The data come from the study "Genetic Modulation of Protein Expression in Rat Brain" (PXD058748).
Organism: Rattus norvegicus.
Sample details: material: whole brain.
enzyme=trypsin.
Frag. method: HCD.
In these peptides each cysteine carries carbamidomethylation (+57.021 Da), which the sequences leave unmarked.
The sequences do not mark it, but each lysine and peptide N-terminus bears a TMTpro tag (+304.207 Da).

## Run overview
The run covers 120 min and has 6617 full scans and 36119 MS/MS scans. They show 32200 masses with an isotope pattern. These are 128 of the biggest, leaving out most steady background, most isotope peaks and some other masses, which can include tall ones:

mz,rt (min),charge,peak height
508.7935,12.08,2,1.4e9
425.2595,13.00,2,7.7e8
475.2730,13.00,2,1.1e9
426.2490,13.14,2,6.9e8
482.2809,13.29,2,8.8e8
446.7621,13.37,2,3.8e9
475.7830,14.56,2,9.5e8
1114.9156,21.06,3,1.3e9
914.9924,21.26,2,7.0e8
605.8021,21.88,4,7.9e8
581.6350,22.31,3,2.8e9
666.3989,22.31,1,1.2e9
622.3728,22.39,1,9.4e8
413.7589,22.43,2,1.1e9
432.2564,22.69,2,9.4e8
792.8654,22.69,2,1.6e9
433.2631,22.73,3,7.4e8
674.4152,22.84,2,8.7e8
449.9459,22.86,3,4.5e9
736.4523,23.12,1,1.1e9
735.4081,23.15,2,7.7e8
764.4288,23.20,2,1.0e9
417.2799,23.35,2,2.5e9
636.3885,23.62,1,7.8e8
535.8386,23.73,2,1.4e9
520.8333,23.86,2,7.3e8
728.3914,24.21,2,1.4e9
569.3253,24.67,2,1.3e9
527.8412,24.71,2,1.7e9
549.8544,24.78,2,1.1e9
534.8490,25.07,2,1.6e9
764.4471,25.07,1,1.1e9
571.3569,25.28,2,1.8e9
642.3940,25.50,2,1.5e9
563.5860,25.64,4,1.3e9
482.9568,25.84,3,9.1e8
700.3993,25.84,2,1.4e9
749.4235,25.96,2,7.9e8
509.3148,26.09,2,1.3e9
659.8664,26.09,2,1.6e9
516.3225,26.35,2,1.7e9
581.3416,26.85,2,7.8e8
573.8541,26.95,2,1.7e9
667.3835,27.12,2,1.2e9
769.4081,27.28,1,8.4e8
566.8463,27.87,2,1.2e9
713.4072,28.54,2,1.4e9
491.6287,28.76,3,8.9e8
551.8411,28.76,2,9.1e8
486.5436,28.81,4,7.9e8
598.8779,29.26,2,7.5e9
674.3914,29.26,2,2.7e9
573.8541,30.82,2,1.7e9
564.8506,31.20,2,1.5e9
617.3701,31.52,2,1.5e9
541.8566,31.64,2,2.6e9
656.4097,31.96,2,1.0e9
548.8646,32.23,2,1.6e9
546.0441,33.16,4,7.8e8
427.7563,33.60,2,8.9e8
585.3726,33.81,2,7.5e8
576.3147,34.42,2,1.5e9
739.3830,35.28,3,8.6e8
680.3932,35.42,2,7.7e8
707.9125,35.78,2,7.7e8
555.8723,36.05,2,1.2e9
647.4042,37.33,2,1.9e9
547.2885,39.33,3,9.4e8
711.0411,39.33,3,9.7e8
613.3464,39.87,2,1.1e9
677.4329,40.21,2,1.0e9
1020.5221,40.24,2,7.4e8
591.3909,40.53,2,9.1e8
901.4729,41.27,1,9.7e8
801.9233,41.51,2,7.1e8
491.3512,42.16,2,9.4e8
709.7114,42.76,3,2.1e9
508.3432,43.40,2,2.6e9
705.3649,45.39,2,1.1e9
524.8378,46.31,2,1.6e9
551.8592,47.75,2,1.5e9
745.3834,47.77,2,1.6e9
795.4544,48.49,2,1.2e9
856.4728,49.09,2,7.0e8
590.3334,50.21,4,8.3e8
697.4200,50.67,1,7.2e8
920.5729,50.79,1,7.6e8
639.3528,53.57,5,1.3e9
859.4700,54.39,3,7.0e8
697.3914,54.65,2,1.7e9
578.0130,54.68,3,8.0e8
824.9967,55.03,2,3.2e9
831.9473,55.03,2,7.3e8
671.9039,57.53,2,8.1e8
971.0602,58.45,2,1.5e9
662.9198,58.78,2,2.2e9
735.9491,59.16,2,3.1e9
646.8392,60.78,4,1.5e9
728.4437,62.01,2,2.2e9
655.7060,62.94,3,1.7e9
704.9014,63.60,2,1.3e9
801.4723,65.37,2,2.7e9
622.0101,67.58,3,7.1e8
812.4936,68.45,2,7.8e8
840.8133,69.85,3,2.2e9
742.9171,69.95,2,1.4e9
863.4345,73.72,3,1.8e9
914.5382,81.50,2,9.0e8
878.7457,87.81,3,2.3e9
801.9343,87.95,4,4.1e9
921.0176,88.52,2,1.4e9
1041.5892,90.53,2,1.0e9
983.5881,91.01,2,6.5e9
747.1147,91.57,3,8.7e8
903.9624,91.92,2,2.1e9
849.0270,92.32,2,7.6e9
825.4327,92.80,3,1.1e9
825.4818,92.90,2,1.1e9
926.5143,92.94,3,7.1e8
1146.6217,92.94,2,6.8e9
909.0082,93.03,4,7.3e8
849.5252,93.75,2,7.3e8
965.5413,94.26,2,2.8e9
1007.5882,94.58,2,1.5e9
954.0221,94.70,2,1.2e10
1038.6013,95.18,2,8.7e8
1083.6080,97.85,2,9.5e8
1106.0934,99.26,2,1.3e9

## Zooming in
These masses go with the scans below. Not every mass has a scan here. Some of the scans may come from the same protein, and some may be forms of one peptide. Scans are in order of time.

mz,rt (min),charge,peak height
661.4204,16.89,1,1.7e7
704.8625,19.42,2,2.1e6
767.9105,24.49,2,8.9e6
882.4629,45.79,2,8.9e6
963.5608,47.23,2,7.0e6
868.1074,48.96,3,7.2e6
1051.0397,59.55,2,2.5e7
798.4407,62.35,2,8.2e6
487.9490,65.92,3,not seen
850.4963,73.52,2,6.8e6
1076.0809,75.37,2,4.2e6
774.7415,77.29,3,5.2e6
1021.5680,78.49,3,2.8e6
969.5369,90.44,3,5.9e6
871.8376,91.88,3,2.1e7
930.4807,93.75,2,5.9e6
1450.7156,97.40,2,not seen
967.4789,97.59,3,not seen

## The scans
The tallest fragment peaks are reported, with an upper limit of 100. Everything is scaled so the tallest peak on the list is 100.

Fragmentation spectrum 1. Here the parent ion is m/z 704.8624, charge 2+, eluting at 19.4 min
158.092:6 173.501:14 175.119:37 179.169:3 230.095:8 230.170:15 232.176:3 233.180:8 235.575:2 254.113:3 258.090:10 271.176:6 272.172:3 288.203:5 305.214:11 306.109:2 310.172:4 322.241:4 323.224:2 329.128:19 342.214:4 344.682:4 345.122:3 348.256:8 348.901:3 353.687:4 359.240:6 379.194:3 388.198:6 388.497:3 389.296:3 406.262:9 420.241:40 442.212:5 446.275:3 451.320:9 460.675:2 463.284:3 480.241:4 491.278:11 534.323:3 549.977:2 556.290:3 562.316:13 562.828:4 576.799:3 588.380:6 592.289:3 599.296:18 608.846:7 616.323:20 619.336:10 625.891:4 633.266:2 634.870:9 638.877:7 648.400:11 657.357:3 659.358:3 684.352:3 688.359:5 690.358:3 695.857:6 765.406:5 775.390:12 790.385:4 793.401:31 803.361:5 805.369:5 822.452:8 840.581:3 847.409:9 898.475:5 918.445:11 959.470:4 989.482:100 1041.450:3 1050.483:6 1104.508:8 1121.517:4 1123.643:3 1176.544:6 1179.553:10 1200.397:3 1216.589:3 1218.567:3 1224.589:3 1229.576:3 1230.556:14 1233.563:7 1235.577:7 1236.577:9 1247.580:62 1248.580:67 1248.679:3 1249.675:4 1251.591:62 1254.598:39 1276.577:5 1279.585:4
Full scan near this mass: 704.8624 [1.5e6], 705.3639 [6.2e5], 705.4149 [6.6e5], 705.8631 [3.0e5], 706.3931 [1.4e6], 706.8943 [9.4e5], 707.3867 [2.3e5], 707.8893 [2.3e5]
Top candidate: DAAGSSPCALR (99%)
Protein: non-specific serine/threonine protein kinase (rCG_54042, A6JB87)
Annotated peaks: y1 (175.119), y2 (288.203), y3 (359.240), y5 (616.323), y7 (790.385), y8 (847.409), y9 (918.445), y10 (989.482), b1 (420.241), b2 (491.278), b3 (562.316), b4 (619.336), b6 (793.401), b8 (1050.483), b9 (1121.517), y1-NH3 (158.092), y2-NH3 (271.176), y3-NH3 (342.214), y5-NH3 (599.296), b5-H2O (688.359), b6-H2O (775.390), b10-H2O (1216.589), a2 (463.284), a3 (534.323), a6 (765.406), precursor-H2O^2 (695.857), int PCA (329.128), int SPC (345.122), int PCAL (442.212), intact tag (305.214)

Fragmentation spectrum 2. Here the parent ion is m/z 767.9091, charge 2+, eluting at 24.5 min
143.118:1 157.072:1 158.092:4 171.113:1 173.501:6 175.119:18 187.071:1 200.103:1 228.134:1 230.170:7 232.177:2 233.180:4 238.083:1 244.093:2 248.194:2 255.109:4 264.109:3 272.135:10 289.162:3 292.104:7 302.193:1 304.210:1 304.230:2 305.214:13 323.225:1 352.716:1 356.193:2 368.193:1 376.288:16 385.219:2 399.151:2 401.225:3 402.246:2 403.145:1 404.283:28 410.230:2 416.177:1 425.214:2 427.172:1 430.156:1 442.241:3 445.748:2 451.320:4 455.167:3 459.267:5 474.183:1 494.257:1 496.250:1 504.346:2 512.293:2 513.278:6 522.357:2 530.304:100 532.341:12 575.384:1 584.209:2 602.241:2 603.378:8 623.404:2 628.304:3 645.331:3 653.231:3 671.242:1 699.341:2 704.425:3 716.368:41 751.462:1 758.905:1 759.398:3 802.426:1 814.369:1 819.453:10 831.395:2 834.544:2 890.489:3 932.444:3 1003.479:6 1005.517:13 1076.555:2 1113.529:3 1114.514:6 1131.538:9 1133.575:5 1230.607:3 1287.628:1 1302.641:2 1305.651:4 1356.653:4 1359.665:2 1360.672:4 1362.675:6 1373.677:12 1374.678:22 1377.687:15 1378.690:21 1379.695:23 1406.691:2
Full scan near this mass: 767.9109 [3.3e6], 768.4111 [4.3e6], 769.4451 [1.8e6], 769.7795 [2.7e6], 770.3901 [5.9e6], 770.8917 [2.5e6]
Top candidate: VQATDADAGLNR (99%)
Protein: FAT atypical cadherin 1 (Fat1, A0A8I6AQL3)
Annotated peaks: y1 (175.119), y2 (289.162), y3 (402.246), y4 (459.267), y5 (530.304), y6 (645.331), y7 (716.368), y8 (831.395), y9 (932.444), y10 (1003.479), y11 (1131.538), b1 (404.283), b2 (532.341), b3 (603.378), b4 (704.425), b5 (819.453), b6 (890.489), b7 (1005.517), b8 (1076.555), b9 (1133.575), y1-NH3 (158.092), y2-NH3 (272.135), y3-NH3 (385.219), y4-NH3 (442.241), y5-NH3 (513.278), y6-NH3 (628.304), y7-NH3 (699.341), y8-NH3 (814.369), y11-H2O (1113.529), y11-NH3 (1114.514), b5-NH3 (802.426), a1 (376.288), a2 (504.346), a3 (575.384), precursor-H2O^2 (758.905), precursor-NH3^2 (759.398), int GL-CO (143.118), int GL (171.113), int DA (187.071), int QA (200.103), int LN (228.134), int DAG (244.093), int AGLN (356.193), int TDAD (403.145), int QATD (416.177), intact tag (305.214)

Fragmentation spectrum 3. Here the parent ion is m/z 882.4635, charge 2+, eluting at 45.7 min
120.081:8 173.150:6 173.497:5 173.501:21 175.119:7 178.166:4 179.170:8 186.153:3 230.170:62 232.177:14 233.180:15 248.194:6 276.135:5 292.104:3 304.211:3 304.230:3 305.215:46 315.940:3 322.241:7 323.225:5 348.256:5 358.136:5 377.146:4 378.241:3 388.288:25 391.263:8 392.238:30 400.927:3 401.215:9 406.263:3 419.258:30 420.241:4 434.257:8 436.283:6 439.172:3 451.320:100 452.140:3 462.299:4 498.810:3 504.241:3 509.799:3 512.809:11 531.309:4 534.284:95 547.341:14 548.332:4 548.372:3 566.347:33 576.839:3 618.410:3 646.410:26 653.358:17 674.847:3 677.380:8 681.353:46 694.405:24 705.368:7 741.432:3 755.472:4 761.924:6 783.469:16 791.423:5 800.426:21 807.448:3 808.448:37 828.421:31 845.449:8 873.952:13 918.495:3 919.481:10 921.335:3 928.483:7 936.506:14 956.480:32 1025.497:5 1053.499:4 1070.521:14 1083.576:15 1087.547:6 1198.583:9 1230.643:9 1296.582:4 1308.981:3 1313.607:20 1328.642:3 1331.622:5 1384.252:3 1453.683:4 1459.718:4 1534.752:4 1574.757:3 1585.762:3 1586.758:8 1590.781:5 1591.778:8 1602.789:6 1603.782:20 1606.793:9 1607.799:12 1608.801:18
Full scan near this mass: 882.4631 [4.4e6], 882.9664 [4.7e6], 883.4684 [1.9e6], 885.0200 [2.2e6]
Top candidate: NDFFQNQDK (99%)
Protein: Cytosolic endo-beta-N-acetylglucosaminidase (Engase, A6HL61)
Annotated peaks: y1 (451.320), y2 (566.347), y3 (694.405), y4 (808.448), y5 (936.506), y6 (1083.576), y7 (1230.643), b1 (419.258), b2 (534.284), b3 (681.353), b4 (828.421), b5 (956.480), b6 (1070.521), b7 (1198.583), b8 (1313.607), y2-H2O (548.332), y3-NH3 (677.380), y4-NH3 (791.423), y5-H2O (918.495), y5-NH3 (919.481), y8-NH3 (1328.642), b6-NH3 (1053.499), b8-NH3 (1296.582), a1 (391.263), a3 (653.358), a4 (800.426), a5 (928.483), precursor-NH3^2 (873.952), int FQ (276.135), int NQD (358.136), immonium F (120.081), intact tag (305.215)

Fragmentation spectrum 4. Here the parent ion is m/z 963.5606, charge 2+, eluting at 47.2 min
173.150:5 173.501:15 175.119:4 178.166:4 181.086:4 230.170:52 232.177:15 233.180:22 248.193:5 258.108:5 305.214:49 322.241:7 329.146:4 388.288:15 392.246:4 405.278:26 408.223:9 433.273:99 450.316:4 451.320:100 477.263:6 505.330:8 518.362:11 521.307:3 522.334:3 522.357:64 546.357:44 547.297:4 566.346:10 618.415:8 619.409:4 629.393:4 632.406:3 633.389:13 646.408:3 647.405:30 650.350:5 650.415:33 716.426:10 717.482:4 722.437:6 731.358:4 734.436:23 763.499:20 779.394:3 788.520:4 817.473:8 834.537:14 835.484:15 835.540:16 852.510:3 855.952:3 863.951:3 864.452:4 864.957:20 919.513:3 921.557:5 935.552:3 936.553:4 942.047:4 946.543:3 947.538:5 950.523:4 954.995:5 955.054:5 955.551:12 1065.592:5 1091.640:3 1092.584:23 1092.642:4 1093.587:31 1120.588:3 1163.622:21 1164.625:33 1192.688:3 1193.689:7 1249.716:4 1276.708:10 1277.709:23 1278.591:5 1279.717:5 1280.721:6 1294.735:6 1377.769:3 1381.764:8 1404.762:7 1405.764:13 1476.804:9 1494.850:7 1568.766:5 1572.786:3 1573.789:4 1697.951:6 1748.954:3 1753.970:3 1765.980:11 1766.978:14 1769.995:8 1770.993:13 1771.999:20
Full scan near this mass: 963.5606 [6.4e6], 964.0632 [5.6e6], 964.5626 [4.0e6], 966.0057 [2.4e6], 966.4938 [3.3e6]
Top candidate: QLTSTQEALQAK (99%)
Protein: Golgin A3 (Golga3, D3ZLD5)
Annotated peaks: y1 (451.320), y2 (522.357), y3 (650.415), y4 (763.499), y5 (834.537), y7 (1091.640), y8 (1192.688), y9 (1279.717), b1 (433.273), b2 (546.357), b3 (647.405), b4 (734.436), b5 (835.484), b7 (1092.584), b8 (1163.622), b9 (1276.708), b10 (1404.762), y2-NH3 (505.330), y3-H2O (632.406), y3-NH3 (633.389), b3-H2O (629.393), b4-H2O (716.426), b5-H2O (817.473), a1 (405.278), a2 (518.362), a3 (619.409), precursor-NH3^2 (955.054), int QE (258.108), int QEA (329.146), intact tag (305.214), y7 M+1 (1092.642), b7 M+1 (1093.587), y9 M+1 (1280.721)

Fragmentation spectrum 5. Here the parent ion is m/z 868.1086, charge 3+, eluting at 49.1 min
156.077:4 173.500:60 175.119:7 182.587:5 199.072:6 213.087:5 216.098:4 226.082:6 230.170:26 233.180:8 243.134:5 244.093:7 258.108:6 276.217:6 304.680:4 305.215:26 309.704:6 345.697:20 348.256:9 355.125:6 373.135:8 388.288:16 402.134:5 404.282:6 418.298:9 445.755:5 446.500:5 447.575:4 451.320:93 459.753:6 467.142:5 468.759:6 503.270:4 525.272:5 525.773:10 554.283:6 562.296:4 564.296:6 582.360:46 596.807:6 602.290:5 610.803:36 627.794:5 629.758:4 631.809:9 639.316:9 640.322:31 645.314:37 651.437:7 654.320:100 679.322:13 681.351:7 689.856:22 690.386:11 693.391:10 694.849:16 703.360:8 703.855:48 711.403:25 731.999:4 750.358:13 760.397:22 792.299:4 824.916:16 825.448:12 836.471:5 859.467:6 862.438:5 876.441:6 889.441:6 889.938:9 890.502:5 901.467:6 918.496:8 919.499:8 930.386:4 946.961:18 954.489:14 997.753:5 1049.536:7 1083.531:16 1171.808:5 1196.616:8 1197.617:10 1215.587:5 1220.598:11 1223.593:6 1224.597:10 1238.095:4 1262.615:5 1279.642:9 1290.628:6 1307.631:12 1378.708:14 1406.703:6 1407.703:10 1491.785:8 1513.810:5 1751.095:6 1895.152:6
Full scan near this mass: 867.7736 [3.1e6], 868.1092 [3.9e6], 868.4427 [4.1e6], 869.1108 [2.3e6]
Top candidate: NRDVEMGNSVIEENEMK (99%)
Protein: Excitatory amino acid transporter 1 (Slc1a3, P24942)
Annotated peaks: y1 (451.320), y2 (582.360), y3 (711.403), y4 (825.448), y5 (954.489), y6 (1083.531), y7 (1196.616), b3 (690.386), b3^2 (345.697), b5 (918.496), b5^2 (459.753), b6 (1049.536), b6^2 (525.272), b8 (1220.598), b8^2 (610.803), b9 (1307.631), b9^2 (654.320), b10 (1406.703), b10^2 (703.855), b11^2 (760.397), b12^2 (824.916), b13^2 (889.441), y3-H2O (693.391), b5-NH3 (901.467), b8-NH3^2 (602.290), b9-H2O^2 (645.314), b10-H2O^2 (694.849), a5 (890.502), a9 (1279.642), a10 (1378.708), precursor-NH3^3 (862.438), int EN-CO (216.098), int EN-H2O (226.082), int IE (243.134), int EN (244.093), int EEN-H2O (355.125), int EEN (373.135), intact tag (305.215), b13^2 M+1 (889.938), b5 M+1 (919.499), y7 M+1 (1197.617)

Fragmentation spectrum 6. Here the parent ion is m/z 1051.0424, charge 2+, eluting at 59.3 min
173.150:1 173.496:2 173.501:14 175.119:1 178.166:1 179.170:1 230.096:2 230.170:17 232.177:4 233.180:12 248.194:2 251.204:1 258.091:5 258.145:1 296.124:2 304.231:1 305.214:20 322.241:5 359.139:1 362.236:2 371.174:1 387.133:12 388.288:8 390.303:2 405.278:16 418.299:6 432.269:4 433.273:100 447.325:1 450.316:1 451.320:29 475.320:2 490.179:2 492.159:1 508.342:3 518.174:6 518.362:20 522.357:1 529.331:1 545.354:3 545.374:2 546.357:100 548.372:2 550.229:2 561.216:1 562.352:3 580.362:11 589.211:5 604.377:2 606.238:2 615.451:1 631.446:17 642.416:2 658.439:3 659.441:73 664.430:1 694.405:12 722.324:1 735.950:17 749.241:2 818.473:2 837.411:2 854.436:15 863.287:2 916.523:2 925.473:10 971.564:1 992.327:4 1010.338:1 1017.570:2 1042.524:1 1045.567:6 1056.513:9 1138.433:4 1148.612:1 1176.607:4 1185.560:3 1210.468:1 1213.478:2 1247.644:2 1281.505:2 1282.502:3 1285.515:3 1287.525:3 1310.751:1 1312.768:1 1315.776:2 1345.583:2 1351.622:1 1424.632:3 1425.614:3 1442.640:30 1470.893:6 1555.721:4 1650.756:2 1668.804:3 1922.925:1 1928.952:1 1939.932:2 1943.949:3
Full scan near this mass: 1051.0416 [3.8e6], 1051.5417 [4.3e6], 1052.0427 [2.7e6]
Top candidate: QLLPCEMACNEK (99%)
Protein: N-acetylneuraminate-9-phosphate synthase (Nans, A0A8I6GKW3)
Annotated peaks: y1 (451.320), y2 (580.362), y3 (694.405), y4 (854.436), y5 (925.473), y6 (1056.513), y7 (1185.560), y8 (1345.583), y9 (1442.640), y10 (1555.721), y11 (1668.804), b1 (433.273), b2 (546.357), b3 (659.441), b5 (916.523), b6 (1045.567), b7 (1176.607), b8 (1247.644), b11 (1650.756), y2-H2O (562.352), y4-NH3 (837.411), y9-H2O (1424.632), y9-NH3 (1425.614), b2-NH3 (529.331), b3-NH3 (642.416), a1 (405.278), a2 (518.362), a3 (631.446), a6 (1017.570), a7 (1148.612), precursor-NH3^2 (1042.524), int PC-CO (230.096), int PC (258.091), int LPC (371.174), int PCE (387.133), int CEMA (492.159), int PCEM (518.174), int PCEMA (589.211), int PCEMAC (749.241), intact tag (305.214)

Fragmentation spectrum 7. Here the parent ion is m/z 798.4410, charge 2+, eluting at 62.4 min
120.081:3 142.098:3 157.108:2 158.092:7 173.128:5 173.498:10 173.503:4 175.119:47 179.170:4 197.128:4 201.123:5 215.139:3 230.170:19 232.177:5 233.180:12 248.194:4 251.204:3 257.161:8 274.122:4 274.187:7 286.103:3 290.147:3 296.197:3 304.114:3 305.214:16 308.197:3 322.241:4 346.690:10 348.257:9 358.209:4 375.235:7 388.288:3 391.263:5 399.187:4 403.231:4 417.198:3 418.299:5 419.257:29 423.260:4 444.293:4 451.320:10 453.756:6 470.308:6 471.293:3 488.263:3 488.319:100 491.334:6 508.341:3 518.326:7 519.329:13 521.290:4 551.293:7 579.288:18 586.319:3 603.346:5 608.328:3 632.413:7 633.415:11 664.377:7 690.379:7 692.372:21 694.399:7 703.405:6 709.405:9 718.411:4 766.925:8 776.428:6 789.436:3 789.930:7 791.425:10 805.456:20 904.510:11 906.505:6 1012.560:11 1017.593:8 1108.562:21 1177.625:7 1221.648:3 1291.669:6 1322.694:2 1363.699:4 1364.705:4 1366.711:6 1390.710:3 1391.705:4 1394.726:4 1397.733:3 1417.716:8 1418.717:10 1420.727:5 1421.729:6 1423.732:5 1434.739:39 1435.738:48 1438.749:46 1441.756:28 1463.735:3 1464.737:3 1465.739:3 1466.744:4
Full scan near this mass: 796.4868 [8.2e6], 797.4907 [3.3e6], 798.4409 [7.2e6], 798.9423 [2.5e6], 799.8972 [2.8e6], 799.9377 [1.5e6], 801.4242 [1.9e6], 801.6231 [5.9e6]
Top candidate: NCLLTSDLTVR (99%)
Protein: non-specific serine/threonine protein kinase (rCG_54042, A6JB87)
Annotated peaks: y1 (175.119), y2 (274.187), y3 (375.235), y4 (488.319), y5 (603.346), y6 (690.379), y7 (791.425), y8 (904.510), y9 (1017.593), y10 (1177.625), b1 (419.257), b2 (579.288), b3 (692.372), b4 (805.456), b5 (906.505), b7 (1108.562), b8 (1221.648), b9 (1322.694), y1-H2O (157.108), y1-NH3 (158.092), y2-NH3 (257.161), y3-NH3 (358.209), y4-H2O (470.308), y4-NH3 (471.293), y5-NH3 (586.319), a1 (391.263), a2 (551.293), a3 (664.377), precursor-H2O^2 (789.436), precursor-NH3^2 (789.930), int TV-CO (173.128), int LT-H2O (197.128), int TV (201.123), int LT (215.139), int CL (274.122), int TSD-H2O (286.103), int TSD (304.114), int LTSD (417.198), intact tag (305.214)

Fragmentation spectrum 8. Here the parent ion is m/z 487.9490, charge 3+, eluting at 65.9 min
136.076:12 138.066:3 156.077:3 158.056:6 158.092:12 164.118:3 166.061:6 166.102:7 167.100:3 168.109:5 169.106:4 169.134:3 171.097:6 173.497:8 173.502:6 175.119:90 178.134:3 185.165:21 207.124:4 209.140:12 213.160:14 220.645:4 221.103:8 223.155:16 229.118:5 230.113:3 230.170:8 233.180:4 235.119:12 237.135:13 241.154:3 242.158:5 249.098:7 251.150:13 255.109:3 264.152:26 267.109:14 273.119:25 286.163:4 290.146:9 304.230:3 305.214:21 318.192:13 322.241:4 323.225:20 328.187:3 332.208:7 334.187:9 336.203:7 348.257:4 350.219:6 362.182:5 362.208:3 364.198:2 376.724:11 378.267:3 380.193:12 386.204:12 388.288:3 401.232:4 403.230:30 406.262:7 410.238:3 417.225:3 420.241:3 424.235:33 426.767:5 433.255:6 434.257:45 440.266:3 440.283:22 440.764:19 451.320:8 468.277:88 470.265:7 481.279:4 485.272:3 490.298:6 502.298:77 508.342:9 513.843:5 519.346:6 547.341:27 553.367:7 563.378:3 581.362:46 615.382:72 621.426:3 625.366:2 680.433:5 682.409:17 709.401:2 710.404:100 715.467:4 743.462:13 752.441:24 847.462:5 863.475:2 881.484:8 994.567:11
Top candidate: YLEHLVIDR (99%)
Protein: Transforming growth factor, beta receptor associated protein 1 (Tgfbrap1, A0A0G2JV19)
Annotated peaks: y1 (175.119), y2 (290.146), y3 (403.230), y4 (502.298), y5 (615.382), y6 (752.441), y6^2 (376.724), y7 (881.484), y8 (994.567), b1 (468.277), b2 (581.362), b3 (710.404), b4 (847.462), b4^2 (424.235), y1-NH3 (158.092), y2-NH3 (273.119), y3-NH3 (386.204), y4-NH3 (485.272), y7-H2O (863.475), a1 (440.283), a2 (553.367), a3 (682.409), int LV-CO (185.165), int LV (213.160), int HL-CO (223.155), int ID (229.118), int EH-H2O (249.098), int HL (251.150), int EH (267.109), int VID (328.187), int HLV (350.219), int LEH-H2O (362.182), int LEH (380.193), immonium Y (136.076), intact tag (305.214)

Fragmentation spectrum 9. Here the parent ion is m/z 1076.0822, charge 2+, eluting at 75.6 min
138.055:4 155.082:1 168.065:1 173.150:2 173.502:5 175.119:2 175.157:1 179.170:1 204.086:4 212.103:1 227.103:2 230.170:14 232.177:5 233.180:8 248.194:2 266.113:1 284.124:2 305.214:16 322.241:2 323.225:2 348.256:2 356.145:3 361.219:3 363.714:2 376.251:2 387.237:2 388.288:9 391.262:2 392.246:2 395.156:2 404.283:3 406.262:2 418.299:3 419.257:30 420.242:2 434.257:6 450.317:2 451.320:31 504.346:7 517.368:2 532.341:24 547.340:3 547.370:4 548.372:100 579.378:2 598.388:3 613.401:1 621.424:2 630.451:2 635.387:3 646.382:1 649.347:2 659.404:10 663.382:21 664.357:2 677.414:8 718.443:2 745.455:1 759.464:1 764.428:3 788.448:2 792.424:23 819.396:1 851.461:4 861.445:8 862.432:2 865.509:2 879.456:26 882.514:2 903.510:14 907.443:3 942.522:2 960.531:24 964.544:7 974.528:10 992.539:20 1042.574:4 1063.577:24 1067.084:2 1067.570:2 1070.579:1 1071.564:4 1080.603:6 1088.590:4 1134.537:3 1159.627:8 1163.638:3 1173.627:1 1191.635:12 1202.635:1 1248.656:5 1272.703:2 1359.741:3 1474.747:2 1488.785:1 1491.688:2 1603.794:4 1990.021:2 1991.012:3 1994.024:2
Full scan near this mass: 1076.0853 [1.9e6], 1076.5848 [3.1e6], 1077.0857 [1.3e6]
Top candidate: NLMESLAQGPEEPK (99%)
Protein: mitogen-activated protein kinase kinase kinase (Map3k5, A0A8I6AEL0)
Annotated peaks: y1 (451.320), y2 (548.372), y3 (677.414), y5 (903.510), y6 (960.531), y7 (1088.590), y8 (1159.627), y9 (1272.703), y10 (1359.741), y11 (1488.785), b1 (419.257), b2 (532.341), b3 (663.382), b4 (792.424), b5 (879.456), b6 (992.539), b7 (1063.577), b8 (1191.635), b9 (1248.656), b11 (1474.747), b12 (1603.794), y3-H2O (659.404), y4-H2O (788.448), y6-H2O (942.522), y7-H2O (1070.579), y7-NH3 (1071.564), b5-H2O (861.445), b5-NH3 (862.432), b6-H2O (974.528), b8-H2O (1173.627), a1 (391.262), a2 (504.346), a3 (635.387), a4 (764.428), a5 (851.461), a6 (964.544), a8 (1163.638), precursor-H2O^2 (1067.084), precursor-NH3^2 (1067.570), int GP (155.082), int PE (227.103), int GPE-H2O (266.113), int GPE (284.124), int PEE (356.145), intact tag (305.214)

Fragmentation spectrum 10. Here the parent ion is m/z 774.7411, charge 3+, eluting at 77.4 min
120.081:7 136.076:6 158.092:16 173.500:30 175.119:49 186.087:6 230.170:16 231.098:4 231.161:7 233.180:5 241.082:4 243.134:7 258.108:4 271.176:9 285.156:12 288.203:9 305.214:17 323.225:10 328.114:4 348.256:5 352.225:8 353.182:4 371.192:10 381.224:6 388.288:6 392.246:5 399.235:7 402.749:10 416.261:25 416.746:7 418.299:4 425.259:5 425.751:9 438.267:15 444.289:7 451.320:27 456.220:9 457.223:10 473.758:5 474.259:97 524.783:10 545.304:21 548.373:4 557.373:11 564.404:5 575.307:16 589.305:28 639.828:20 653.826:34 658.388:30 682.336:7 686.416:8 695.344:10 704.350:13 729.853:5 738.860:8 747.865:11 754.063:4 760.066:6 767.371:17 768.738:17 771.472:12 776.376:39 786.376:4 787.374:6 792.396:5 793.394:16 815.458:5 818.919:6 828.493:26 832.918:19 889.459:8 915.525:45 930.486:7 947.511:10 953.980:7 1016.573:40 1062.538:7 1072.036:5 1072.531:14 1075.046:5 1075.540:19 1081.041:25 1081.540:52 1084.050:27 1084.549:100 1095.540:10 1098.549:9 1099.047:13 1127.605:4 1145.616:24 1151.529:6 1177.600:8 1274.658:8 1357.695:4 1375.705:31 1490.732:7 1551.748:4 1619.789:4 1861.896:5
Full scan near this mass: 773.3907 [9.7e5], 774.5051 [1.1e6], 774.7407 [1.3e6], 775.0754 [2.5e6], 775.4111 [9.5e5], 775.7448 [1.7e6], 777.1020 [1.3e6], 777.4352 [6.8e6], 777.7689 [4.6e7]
Top candidate: RLEEDTEETSGLLEQLR (99%)
Protein: Golgin A3 (Golga3, D3ZLD5)
Annotated peaks: y1 (175.119), y2 (288.203), y3 (416.261), y4 (545.304), y5 (658.388), y6 (771.472), y7 (828.493), y8 (915.525), y9 (1016.573), y10 (1145.616), y11 (1274.658), y12 (1375.705), y13 (1490.732), y14 (1619.789), y16 (1861.896), b1^2 (231.161), b3^2 (352.225), b4^2 (416.746), b5 (947.511), b5^2 (474.259), b6^2 (524.783), b7 (1177.600), b7^2 (589.305), b8^2 (653.826), b9^2 (704.350), b10^2 (747.865), b11 (1551.748), b11^2 (776.376), b12^2 (832.918), b13^2 (889.459), b14^2 (953.980), y1-NH3 (158.092), y2-NH3 (271.176), y3-NH3 (399.235), y10-H2O (1127.605), y12-H2O (1357.695), b2-NH3 (557.373), b3-NH3 (686.416), b4-NH3 (815.458), b5-NH3 (930.486), b9-H2O^2 (695.344), b10-H2O^2 (738.860), b11-H2O^2 (767.371), precursor-H2O^3 (768.738), int TE (231.098), int LE (243.134), int EQ (258.108), int LEQ-H2O (353.182), int LEQ (371.192), intact tag (305.214)

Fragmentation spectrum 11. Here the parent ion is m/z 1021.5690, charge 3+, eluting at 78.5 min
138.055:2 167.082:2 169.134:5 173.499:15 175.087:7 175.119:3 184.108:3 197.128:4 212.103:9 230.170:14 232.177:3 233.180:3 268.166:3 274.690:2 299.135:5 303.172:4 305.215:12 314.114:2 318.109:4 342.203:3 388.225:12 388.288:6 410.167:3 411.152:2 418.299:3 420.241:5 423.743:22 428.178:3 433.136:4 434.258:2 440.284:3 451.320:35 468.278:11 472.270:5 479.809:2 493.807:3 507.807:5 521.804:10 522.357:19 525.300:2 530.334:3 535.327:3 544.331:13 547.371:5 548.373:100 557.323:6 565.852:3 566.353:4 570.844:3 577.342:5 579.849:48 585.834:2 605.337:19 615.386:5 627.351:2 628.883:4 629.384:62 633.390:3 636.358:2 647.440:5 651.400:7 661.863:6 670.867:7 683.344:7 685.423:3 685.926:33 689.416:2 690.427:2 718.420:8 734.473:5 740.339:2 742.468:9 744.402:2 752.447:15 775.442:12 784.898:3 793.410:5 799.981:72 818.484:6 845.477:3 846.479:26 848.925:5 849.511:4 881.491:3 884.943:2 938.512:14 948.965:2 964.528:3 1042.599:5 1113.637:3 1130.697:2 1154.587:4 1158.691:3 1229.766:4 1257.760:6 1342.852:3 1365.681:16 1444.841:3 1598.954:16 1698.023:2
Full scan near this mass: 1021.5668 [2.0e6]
Top candidate: RLVGQGATAVLLDVPNSEGETEAK (98%)
Protein: 3-hydroxyacyl-CoA dehydrogenase type-2 (Hsd17b10, O70351)
Annotated peaks: y1 (451.320), y2 (522.357), y3 (651.400), y4 (752.447), y5 (881.491), y6 (938.512), y8 (1154.587), y10 (1365.681), y10^2 (683.344), b7^2 (493.807), b8^2 (544.331), b9 (1158.691), b9^2 (579.849), b10 (1257.760), b10^2 (629.384), b11^2 (685.926), b12^2 (742.468), b13 (1598.954), b13^2 (799.981), b14 (1698.023), b14^2 (849.511), y3-H2O (633.390), b8-H2O^2 (535.327), b9-H2O^2 (570.844), a9 (1130.697), a10 (1229.766), int VP-CO (169.134), int PN-CO (184.108), int VP (197.128), int PN (212.103), int PNS (299.135), int LLD (342.203), int PNSE (428.178), intact tag (305.215)

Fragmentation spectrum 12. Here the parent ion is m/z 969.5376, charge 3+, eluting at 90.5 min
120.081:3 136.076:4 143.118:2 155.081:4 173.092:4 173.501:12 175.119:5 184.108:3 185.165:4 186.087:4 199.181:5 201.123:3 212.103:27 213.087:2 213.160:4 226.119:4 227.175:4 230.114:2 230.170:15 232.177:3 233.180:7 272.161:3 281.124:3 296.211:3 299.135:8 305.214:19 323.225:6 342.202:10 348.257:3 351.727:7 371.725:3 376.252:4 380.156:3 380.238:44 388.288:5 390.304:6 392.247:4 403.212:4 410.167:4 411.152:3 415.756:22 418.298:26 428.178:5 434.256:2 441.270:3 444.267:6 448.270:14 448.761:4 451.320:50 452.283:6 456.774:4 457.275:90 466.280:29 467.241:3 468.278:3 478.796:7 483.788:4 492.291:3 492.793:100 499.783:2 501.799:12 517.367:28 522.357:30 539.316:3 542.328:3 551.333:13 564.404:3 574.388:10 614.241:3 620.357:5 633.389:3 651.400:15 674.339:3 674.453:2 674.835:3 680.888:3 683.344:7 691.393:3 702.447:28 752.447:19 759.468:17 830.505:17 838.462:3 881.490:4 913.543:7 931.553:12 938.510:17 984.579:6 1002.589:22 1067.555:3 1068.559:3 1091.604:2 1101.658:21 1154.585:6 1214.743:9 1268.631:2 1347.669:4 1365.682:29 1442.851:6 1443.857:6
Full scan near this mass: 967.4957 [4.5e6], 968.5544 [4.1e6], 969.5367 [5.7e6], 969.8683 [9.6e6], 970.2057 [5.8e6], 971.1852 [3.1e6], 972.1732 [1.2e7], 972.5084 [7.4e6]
Compared with scan 11, the neutral mass is about 156.09 Da lighter. The peaks in common include that scan's y2, y3, y4, y5, y6, y8, y10 and y10^2. Shifted by that mass: that scan's b9 to 1002.589 (b8 here), b10 to 1101.658 (b9 here), b13 to 1442.851 (b12 here).
Top candidate: LVGQGATAVLLDVPNSEGETEAK (99%)
Protein: 3-hydroxyacyl-CoA dehydrogenase type-2 (Hsd17b10, O70351)
Annotated peaks: y1 (451.320), y2 (522.357), y3 (651.400), y4 (752.447), y5 (881.490), y6 (938.510), y7 (1067.555), y8 (1154.585), y9 (1268.631), y10 (1365.682), y10^2 (683.344), b1 (418.298), b2 (517.367), b3 (574.388), b4 (702.447), b5 (759.468), b6 (830.505), b7 (931.553), b8 (1002.589), b9 (1101.658), b10 (1214.743), b12 (1442.851), y3-H2O (633.389), y10-H2O (1347.669), y10-H2O^2 (674.339), y10-NH3^2 (674.835), b7-H2O (913.543), b8-H2O (984.579), a1 (390.304), a4 (674.453), int GAT-H2O (212.103), int GAT (230.114), int TAV (272.161), int PNS-H2O (281.124), int PNS (299.135), int LLD (342.202), int PNSE (428.178), int VLLD (441.270), int PNSEGE (614.241), intact tag (305.214), y7 M+1 (1068.559), b12 M+1 (1443.857)

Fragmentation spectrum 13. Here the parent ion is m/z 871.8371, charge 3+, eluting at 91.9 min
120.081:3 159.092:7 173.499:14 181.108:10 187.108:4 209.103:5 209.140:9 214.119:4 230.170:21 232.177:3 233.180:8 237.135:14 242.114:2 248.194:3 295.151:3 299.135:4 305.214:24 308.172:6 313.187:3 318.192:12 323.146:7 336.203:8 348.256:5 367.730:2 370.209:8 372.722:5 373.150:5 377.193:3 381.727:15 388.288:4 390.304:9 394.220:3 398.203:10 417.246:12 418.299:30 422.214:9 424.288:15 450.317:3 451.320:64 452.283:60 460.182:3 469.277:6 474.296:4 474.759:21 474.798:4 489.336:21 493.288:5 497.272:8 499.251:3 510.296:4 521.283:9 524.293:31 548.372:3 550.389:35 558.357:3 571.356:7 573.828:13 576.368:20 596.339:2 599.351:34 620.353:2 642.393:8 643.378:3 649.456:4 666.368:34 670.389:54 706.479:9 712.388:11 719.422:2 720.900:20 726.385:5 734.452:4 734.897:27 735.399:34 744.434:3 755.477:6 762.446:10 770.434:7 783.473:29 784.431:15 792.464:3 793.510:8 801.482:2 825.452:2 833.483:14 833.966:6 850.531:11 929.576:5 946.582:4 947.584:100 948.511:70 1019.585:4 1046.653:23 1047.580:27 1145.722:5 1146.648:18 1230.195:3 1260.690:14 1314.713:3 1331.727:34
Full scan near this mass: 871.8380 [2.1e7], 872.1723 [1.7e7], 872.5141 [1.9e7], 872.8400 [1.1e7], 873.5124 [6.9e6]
Top candidate: IASWADVVNAHVVPGSGVVK (99%)
Protein: Uridine 5'-monophosphate synthase (Umps, A0ABK0M2N2)
Annotated peaks: y1 (451.320), y2 (550.389), y3 (649.456), y4 (706.479), y5 (793.510), y6 (850.531), y7 (947.584), y7^2 (474.296), y8 (1046.653), y9 (1145.722), b1 (418.299), b2 (489.336), b3 (576.368), b4 (762.446), b5 (833.483), b6 (948.511), b7 (1047.580), b8 (1146.648), b9 (1260.690), b10 (1331.727), b11^2 (734.897), b12^2 (784.431), b13^2 (833.966), y7-H2O (929.576), b3-H2O (558.357), b4-H2O (744.434), b10-NH3 (1314.713), b11-NH3^2 (726.385), b13-NH3^2 (825.452), a1 (390.304), a3 (548.372), a4 (734.452), a7 (1019.585), int AH-CO (181.108), int AH (209.103), int HV-CO (209.140), int VN (214.119), int HV (237.135), int PGS (242.114), int PGSG (299.135), int AHV (308.172), int VVN (313.187), int NAH (323.146), int HVV (336.203), int WAD (373.150), int PGSGV (398.203), int VNAH (422.214), int SWAD (460.182), int PGSGVV (497.272), immonium W (159.092), intact tag (305.214), y7^2 M+1 (474.798), b11^2 M+1 (735.399)

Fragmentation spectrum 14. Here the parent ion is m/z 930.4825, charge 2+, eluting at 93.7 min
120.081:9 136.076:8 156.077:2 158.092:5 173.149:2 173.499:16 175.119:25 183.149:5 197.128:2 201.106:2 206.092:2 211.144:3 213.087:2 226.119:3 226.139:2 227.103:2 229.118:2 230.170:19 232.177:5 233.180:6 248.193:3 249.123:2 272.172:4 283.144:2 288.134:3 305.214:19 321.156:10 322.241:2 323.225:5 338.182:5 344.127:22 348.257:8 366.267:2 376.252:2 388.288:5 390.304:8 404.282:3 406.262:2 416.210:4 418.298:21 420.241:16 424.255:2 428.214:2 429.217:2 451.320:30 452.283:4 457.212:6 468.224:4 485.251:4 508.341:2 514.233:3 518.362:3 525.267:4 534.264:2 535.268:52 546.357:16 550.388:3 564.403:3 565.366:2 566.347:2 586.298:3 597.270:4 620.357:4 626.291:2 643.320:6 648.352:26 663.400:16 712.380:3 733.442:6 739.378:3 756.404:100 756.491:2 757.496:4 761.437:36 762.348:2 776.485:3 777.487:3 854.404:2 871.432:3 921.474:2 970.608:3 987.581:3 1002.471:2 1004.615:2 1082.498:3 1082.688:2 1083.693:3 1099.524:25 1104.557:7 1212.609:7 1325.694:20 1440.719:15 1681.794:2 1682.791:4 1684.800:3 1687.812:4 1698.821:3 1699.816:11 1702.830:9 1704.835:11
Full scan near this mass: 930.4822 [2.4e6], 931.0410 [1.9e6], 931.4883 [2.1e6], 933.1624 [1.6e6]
Top candidate: DDILPMDLGTFYR (99%)
Protein: Autophagy-related protein 13 (Atg13, A0A8I5Y5V4)
Annotated peaks: y1 (175.119), y2 (338.182), y3 (485.251), y4 (586.298), y5 (643.320), y6 (756.404), y7 (871.432), y8 (1002.471), y9 (1099.524), y10 (1212.609), y11 (1325.694), y12 (1440.719), b1 (420.241), b2 (535.268), b3 (648.352), b4 (761.437), b7 (1104.557), y1-NH3 (158.092), y2-NH3 (321.156), y3-NH3 (468.224), y5-NH3 (626.291), y6-NH3 (739.378), y7-NH3 (854.404), y9-NH3 (1082.498), a3 (620.357), a4 (733.442), precursor-H2O^2 (921.474), int LP-CO (183.149), int LP (211.144), int DI (229.118), int TF (249.123), int PMD (344.127), int LPMD (457.212), int PMDLG (514.233), immonium F (120.081), immonium Y (136.076), intact tag (305.214)
Probable co-eluting peptide: LQPIVNLLPDK [z=2] - y1 (451.320), b2 (546.357), y2 (566.347), y3 (663.400), b4 (756.491), y4 (776.485), b7 (1082.688)

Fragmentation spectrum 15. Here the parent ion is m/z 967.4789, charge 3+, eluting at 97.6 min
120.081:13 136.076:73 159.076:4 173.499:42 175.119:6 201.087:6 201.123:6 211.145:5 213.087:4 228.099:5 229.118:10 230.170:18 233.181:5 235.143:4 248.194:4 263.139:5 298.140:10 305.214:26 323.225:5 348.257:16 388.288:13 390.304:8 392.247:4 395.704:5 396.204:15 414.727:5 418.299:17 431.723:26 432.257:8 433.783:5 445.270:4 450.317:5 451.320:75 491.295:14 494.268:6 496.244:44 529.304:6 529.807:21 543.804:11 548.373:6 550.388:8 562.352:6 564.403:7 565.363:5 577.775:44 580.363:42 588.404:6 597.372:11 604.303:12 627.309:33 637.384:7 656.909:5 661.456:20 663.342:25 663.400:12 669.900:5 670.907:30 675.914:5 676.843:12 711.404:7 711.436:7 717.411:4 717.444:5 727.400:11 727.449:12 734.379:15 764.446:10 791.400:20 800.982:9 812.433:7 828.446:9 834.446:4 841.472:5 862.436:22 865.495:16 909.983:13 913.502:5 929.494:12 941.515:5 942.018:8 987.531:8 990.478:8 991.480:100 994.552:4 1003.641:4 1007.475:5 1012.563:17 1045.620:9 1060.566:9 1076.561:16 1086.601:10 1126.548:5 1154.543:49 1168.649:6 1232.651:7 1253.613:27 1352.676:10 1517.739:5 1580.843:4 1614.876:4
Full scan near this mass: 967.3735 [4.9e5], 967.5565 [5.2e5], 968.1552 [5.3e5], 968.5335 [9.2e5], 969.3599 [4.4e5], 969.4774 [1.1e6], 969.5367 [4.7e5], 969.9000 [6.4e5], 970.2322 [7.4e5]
Top candidate: WGDAGAEYVVESTGNFTTMEK (99%)
Protein: glyceraldehyde-3-phosphate dehydrogenase (phosphorylating) (LOC120096209, F1M4G6)
Annotated peaks: y1 (451.320), y2 (580.363), y3 (711.404), y5 (913.502), y6 (1060.566), b1 (491.295), b3 (663.342), b4 (734.379), b5 (791.400), b6 (862.436), b7 (991.480), b8 (1154.543), b9 (1253.613), b10 (1352.676), y2-H2O (562.352), a6 (834.446), a8 (1126.548), immonium F (120.081), immonium Y (136.076), intact tag (305.214)

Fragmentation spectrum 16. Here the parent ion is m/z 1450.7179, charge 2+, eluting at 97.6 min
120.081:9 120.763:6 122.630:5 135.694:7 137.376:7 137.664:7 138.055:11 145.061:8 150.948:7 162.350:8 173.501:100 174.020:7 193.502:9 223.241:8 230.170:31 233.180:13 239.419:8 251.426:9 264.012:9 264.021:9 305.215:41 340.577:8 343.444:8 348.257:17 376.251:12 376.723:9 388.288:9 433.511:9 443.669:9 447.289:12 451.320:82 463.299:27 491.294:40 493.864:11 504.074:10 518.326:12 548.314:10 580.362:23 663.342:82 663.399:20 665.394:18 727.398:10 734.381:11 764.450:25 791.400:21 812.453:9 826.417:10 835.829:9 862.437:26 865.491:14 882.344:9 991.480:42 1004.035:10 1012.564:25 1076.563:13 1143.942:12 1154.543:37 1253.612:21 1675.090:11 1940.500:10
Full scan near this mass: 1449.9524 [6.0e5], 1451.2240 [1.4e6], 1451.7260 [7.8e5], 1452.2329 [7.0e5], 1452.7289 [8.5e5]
The same neutral mass as scan 15, in a different charge state and at about the same time. Shared peaks include scan 15's b4, b5, b6, b7, b8, b9, y1 and y2.
Top candidate: WGDAGAEYVVESTGNFTTMEK (99%)
Protein: glyceraldehyde-3-phosphate dehydrogenase (phosphorylating) (LOC120096209, F1M4G6)
Annotated peaks: y1 (451.320), y2 (580.362), y4 (812.453), b1 (491.294), b2 (548.314), b3 (663.342), b4 (734.381), b5 (791.400), b6 (862.437), b7 (991.480), b8 (1154.543), b9 (1253.612), a1 (463.299), immonium F (120.081), intact tag (305.215)

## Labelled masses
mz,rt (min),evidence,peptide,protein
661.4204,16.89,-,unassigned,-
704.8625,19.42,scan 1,DAAGSSPCALR,non-specific serine/threonine protein kinase (A6JB87)
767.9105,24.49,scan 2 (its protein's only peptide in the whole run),VQATDADAGLNR,Fat1 (rests on one peptide)
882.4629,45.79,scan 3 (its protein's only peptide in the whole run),NDFFQNQDK,Engase (rests on one peptide)
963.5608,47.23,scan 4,QLTSTQEALQAK,Golga3
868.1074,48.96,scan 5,NRDVEMGNSVIEENEMK,Slc1a3
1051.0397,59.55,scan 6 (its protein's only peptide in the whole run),QLLPCEMACNEK,Nans (rests on one peptide)
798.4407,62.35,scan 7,NCLLTSDLTVR,non-specific serine/threonine protein kinase (A6JB87)
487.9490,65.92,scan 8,YLEHLVIDR,Tgfbrap1
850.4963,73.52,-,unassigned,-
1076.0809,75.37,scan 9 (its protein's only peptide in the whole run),NLMESLAQGPEEPK,Map3k5 (rests on one peptide)
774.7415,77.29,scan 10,RLEEDTEETSGLLEQLR,Golga3
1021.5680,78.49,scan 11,RLVGQGATAVLLDVPNSEGETEAK,Hsd17b10
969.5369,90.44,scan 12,LVGQGATAVLLDVPNSEGETEAK,Hsd17b10
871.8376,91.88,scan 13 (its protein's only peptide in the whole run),IASWADVVNAHVVPGSGVVK,Umps (rests on one peptide)
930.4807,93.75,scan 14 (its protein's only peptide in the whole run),DDILPMDLGTFYR,Atg13 (rests on one peptide)
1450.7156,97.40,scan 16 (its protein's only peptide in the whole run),WGDAGAEYVVESTGNFTTMEK,glyceraldehyde-3-phosphate dehydrogenase (phosphorylating) (F1M4G6) (rests on one peptide)
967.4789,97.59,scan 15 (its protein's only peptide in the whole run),WGDAGAEYVVESTGNFTTMEK,glyceraldehyde-3-phosphate dehydrogenase (phosphorylating) (F1M4G6) (rests on one peptide)

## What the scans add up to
- Scans 1 and 7: 2 peptides of non-specific serine/threonine protein kinase (rCG_54042, A6JB87). These scans cover residues 245-255 and 900-910 of its 1234 residues.
- Scans 4 and 10: 2 peptides of Golgin A3 (Golga3, D3ZLD5). These scans cover residues 721-732 and 794-810 of its 1487 residues.
- Scans 11 and 12: 2 peptides of 3-hydroxyacyl-CoA dehydrogenase type-2 (Hsd17b10, O70351). These scans cover residues 29-52 of its 261 residues.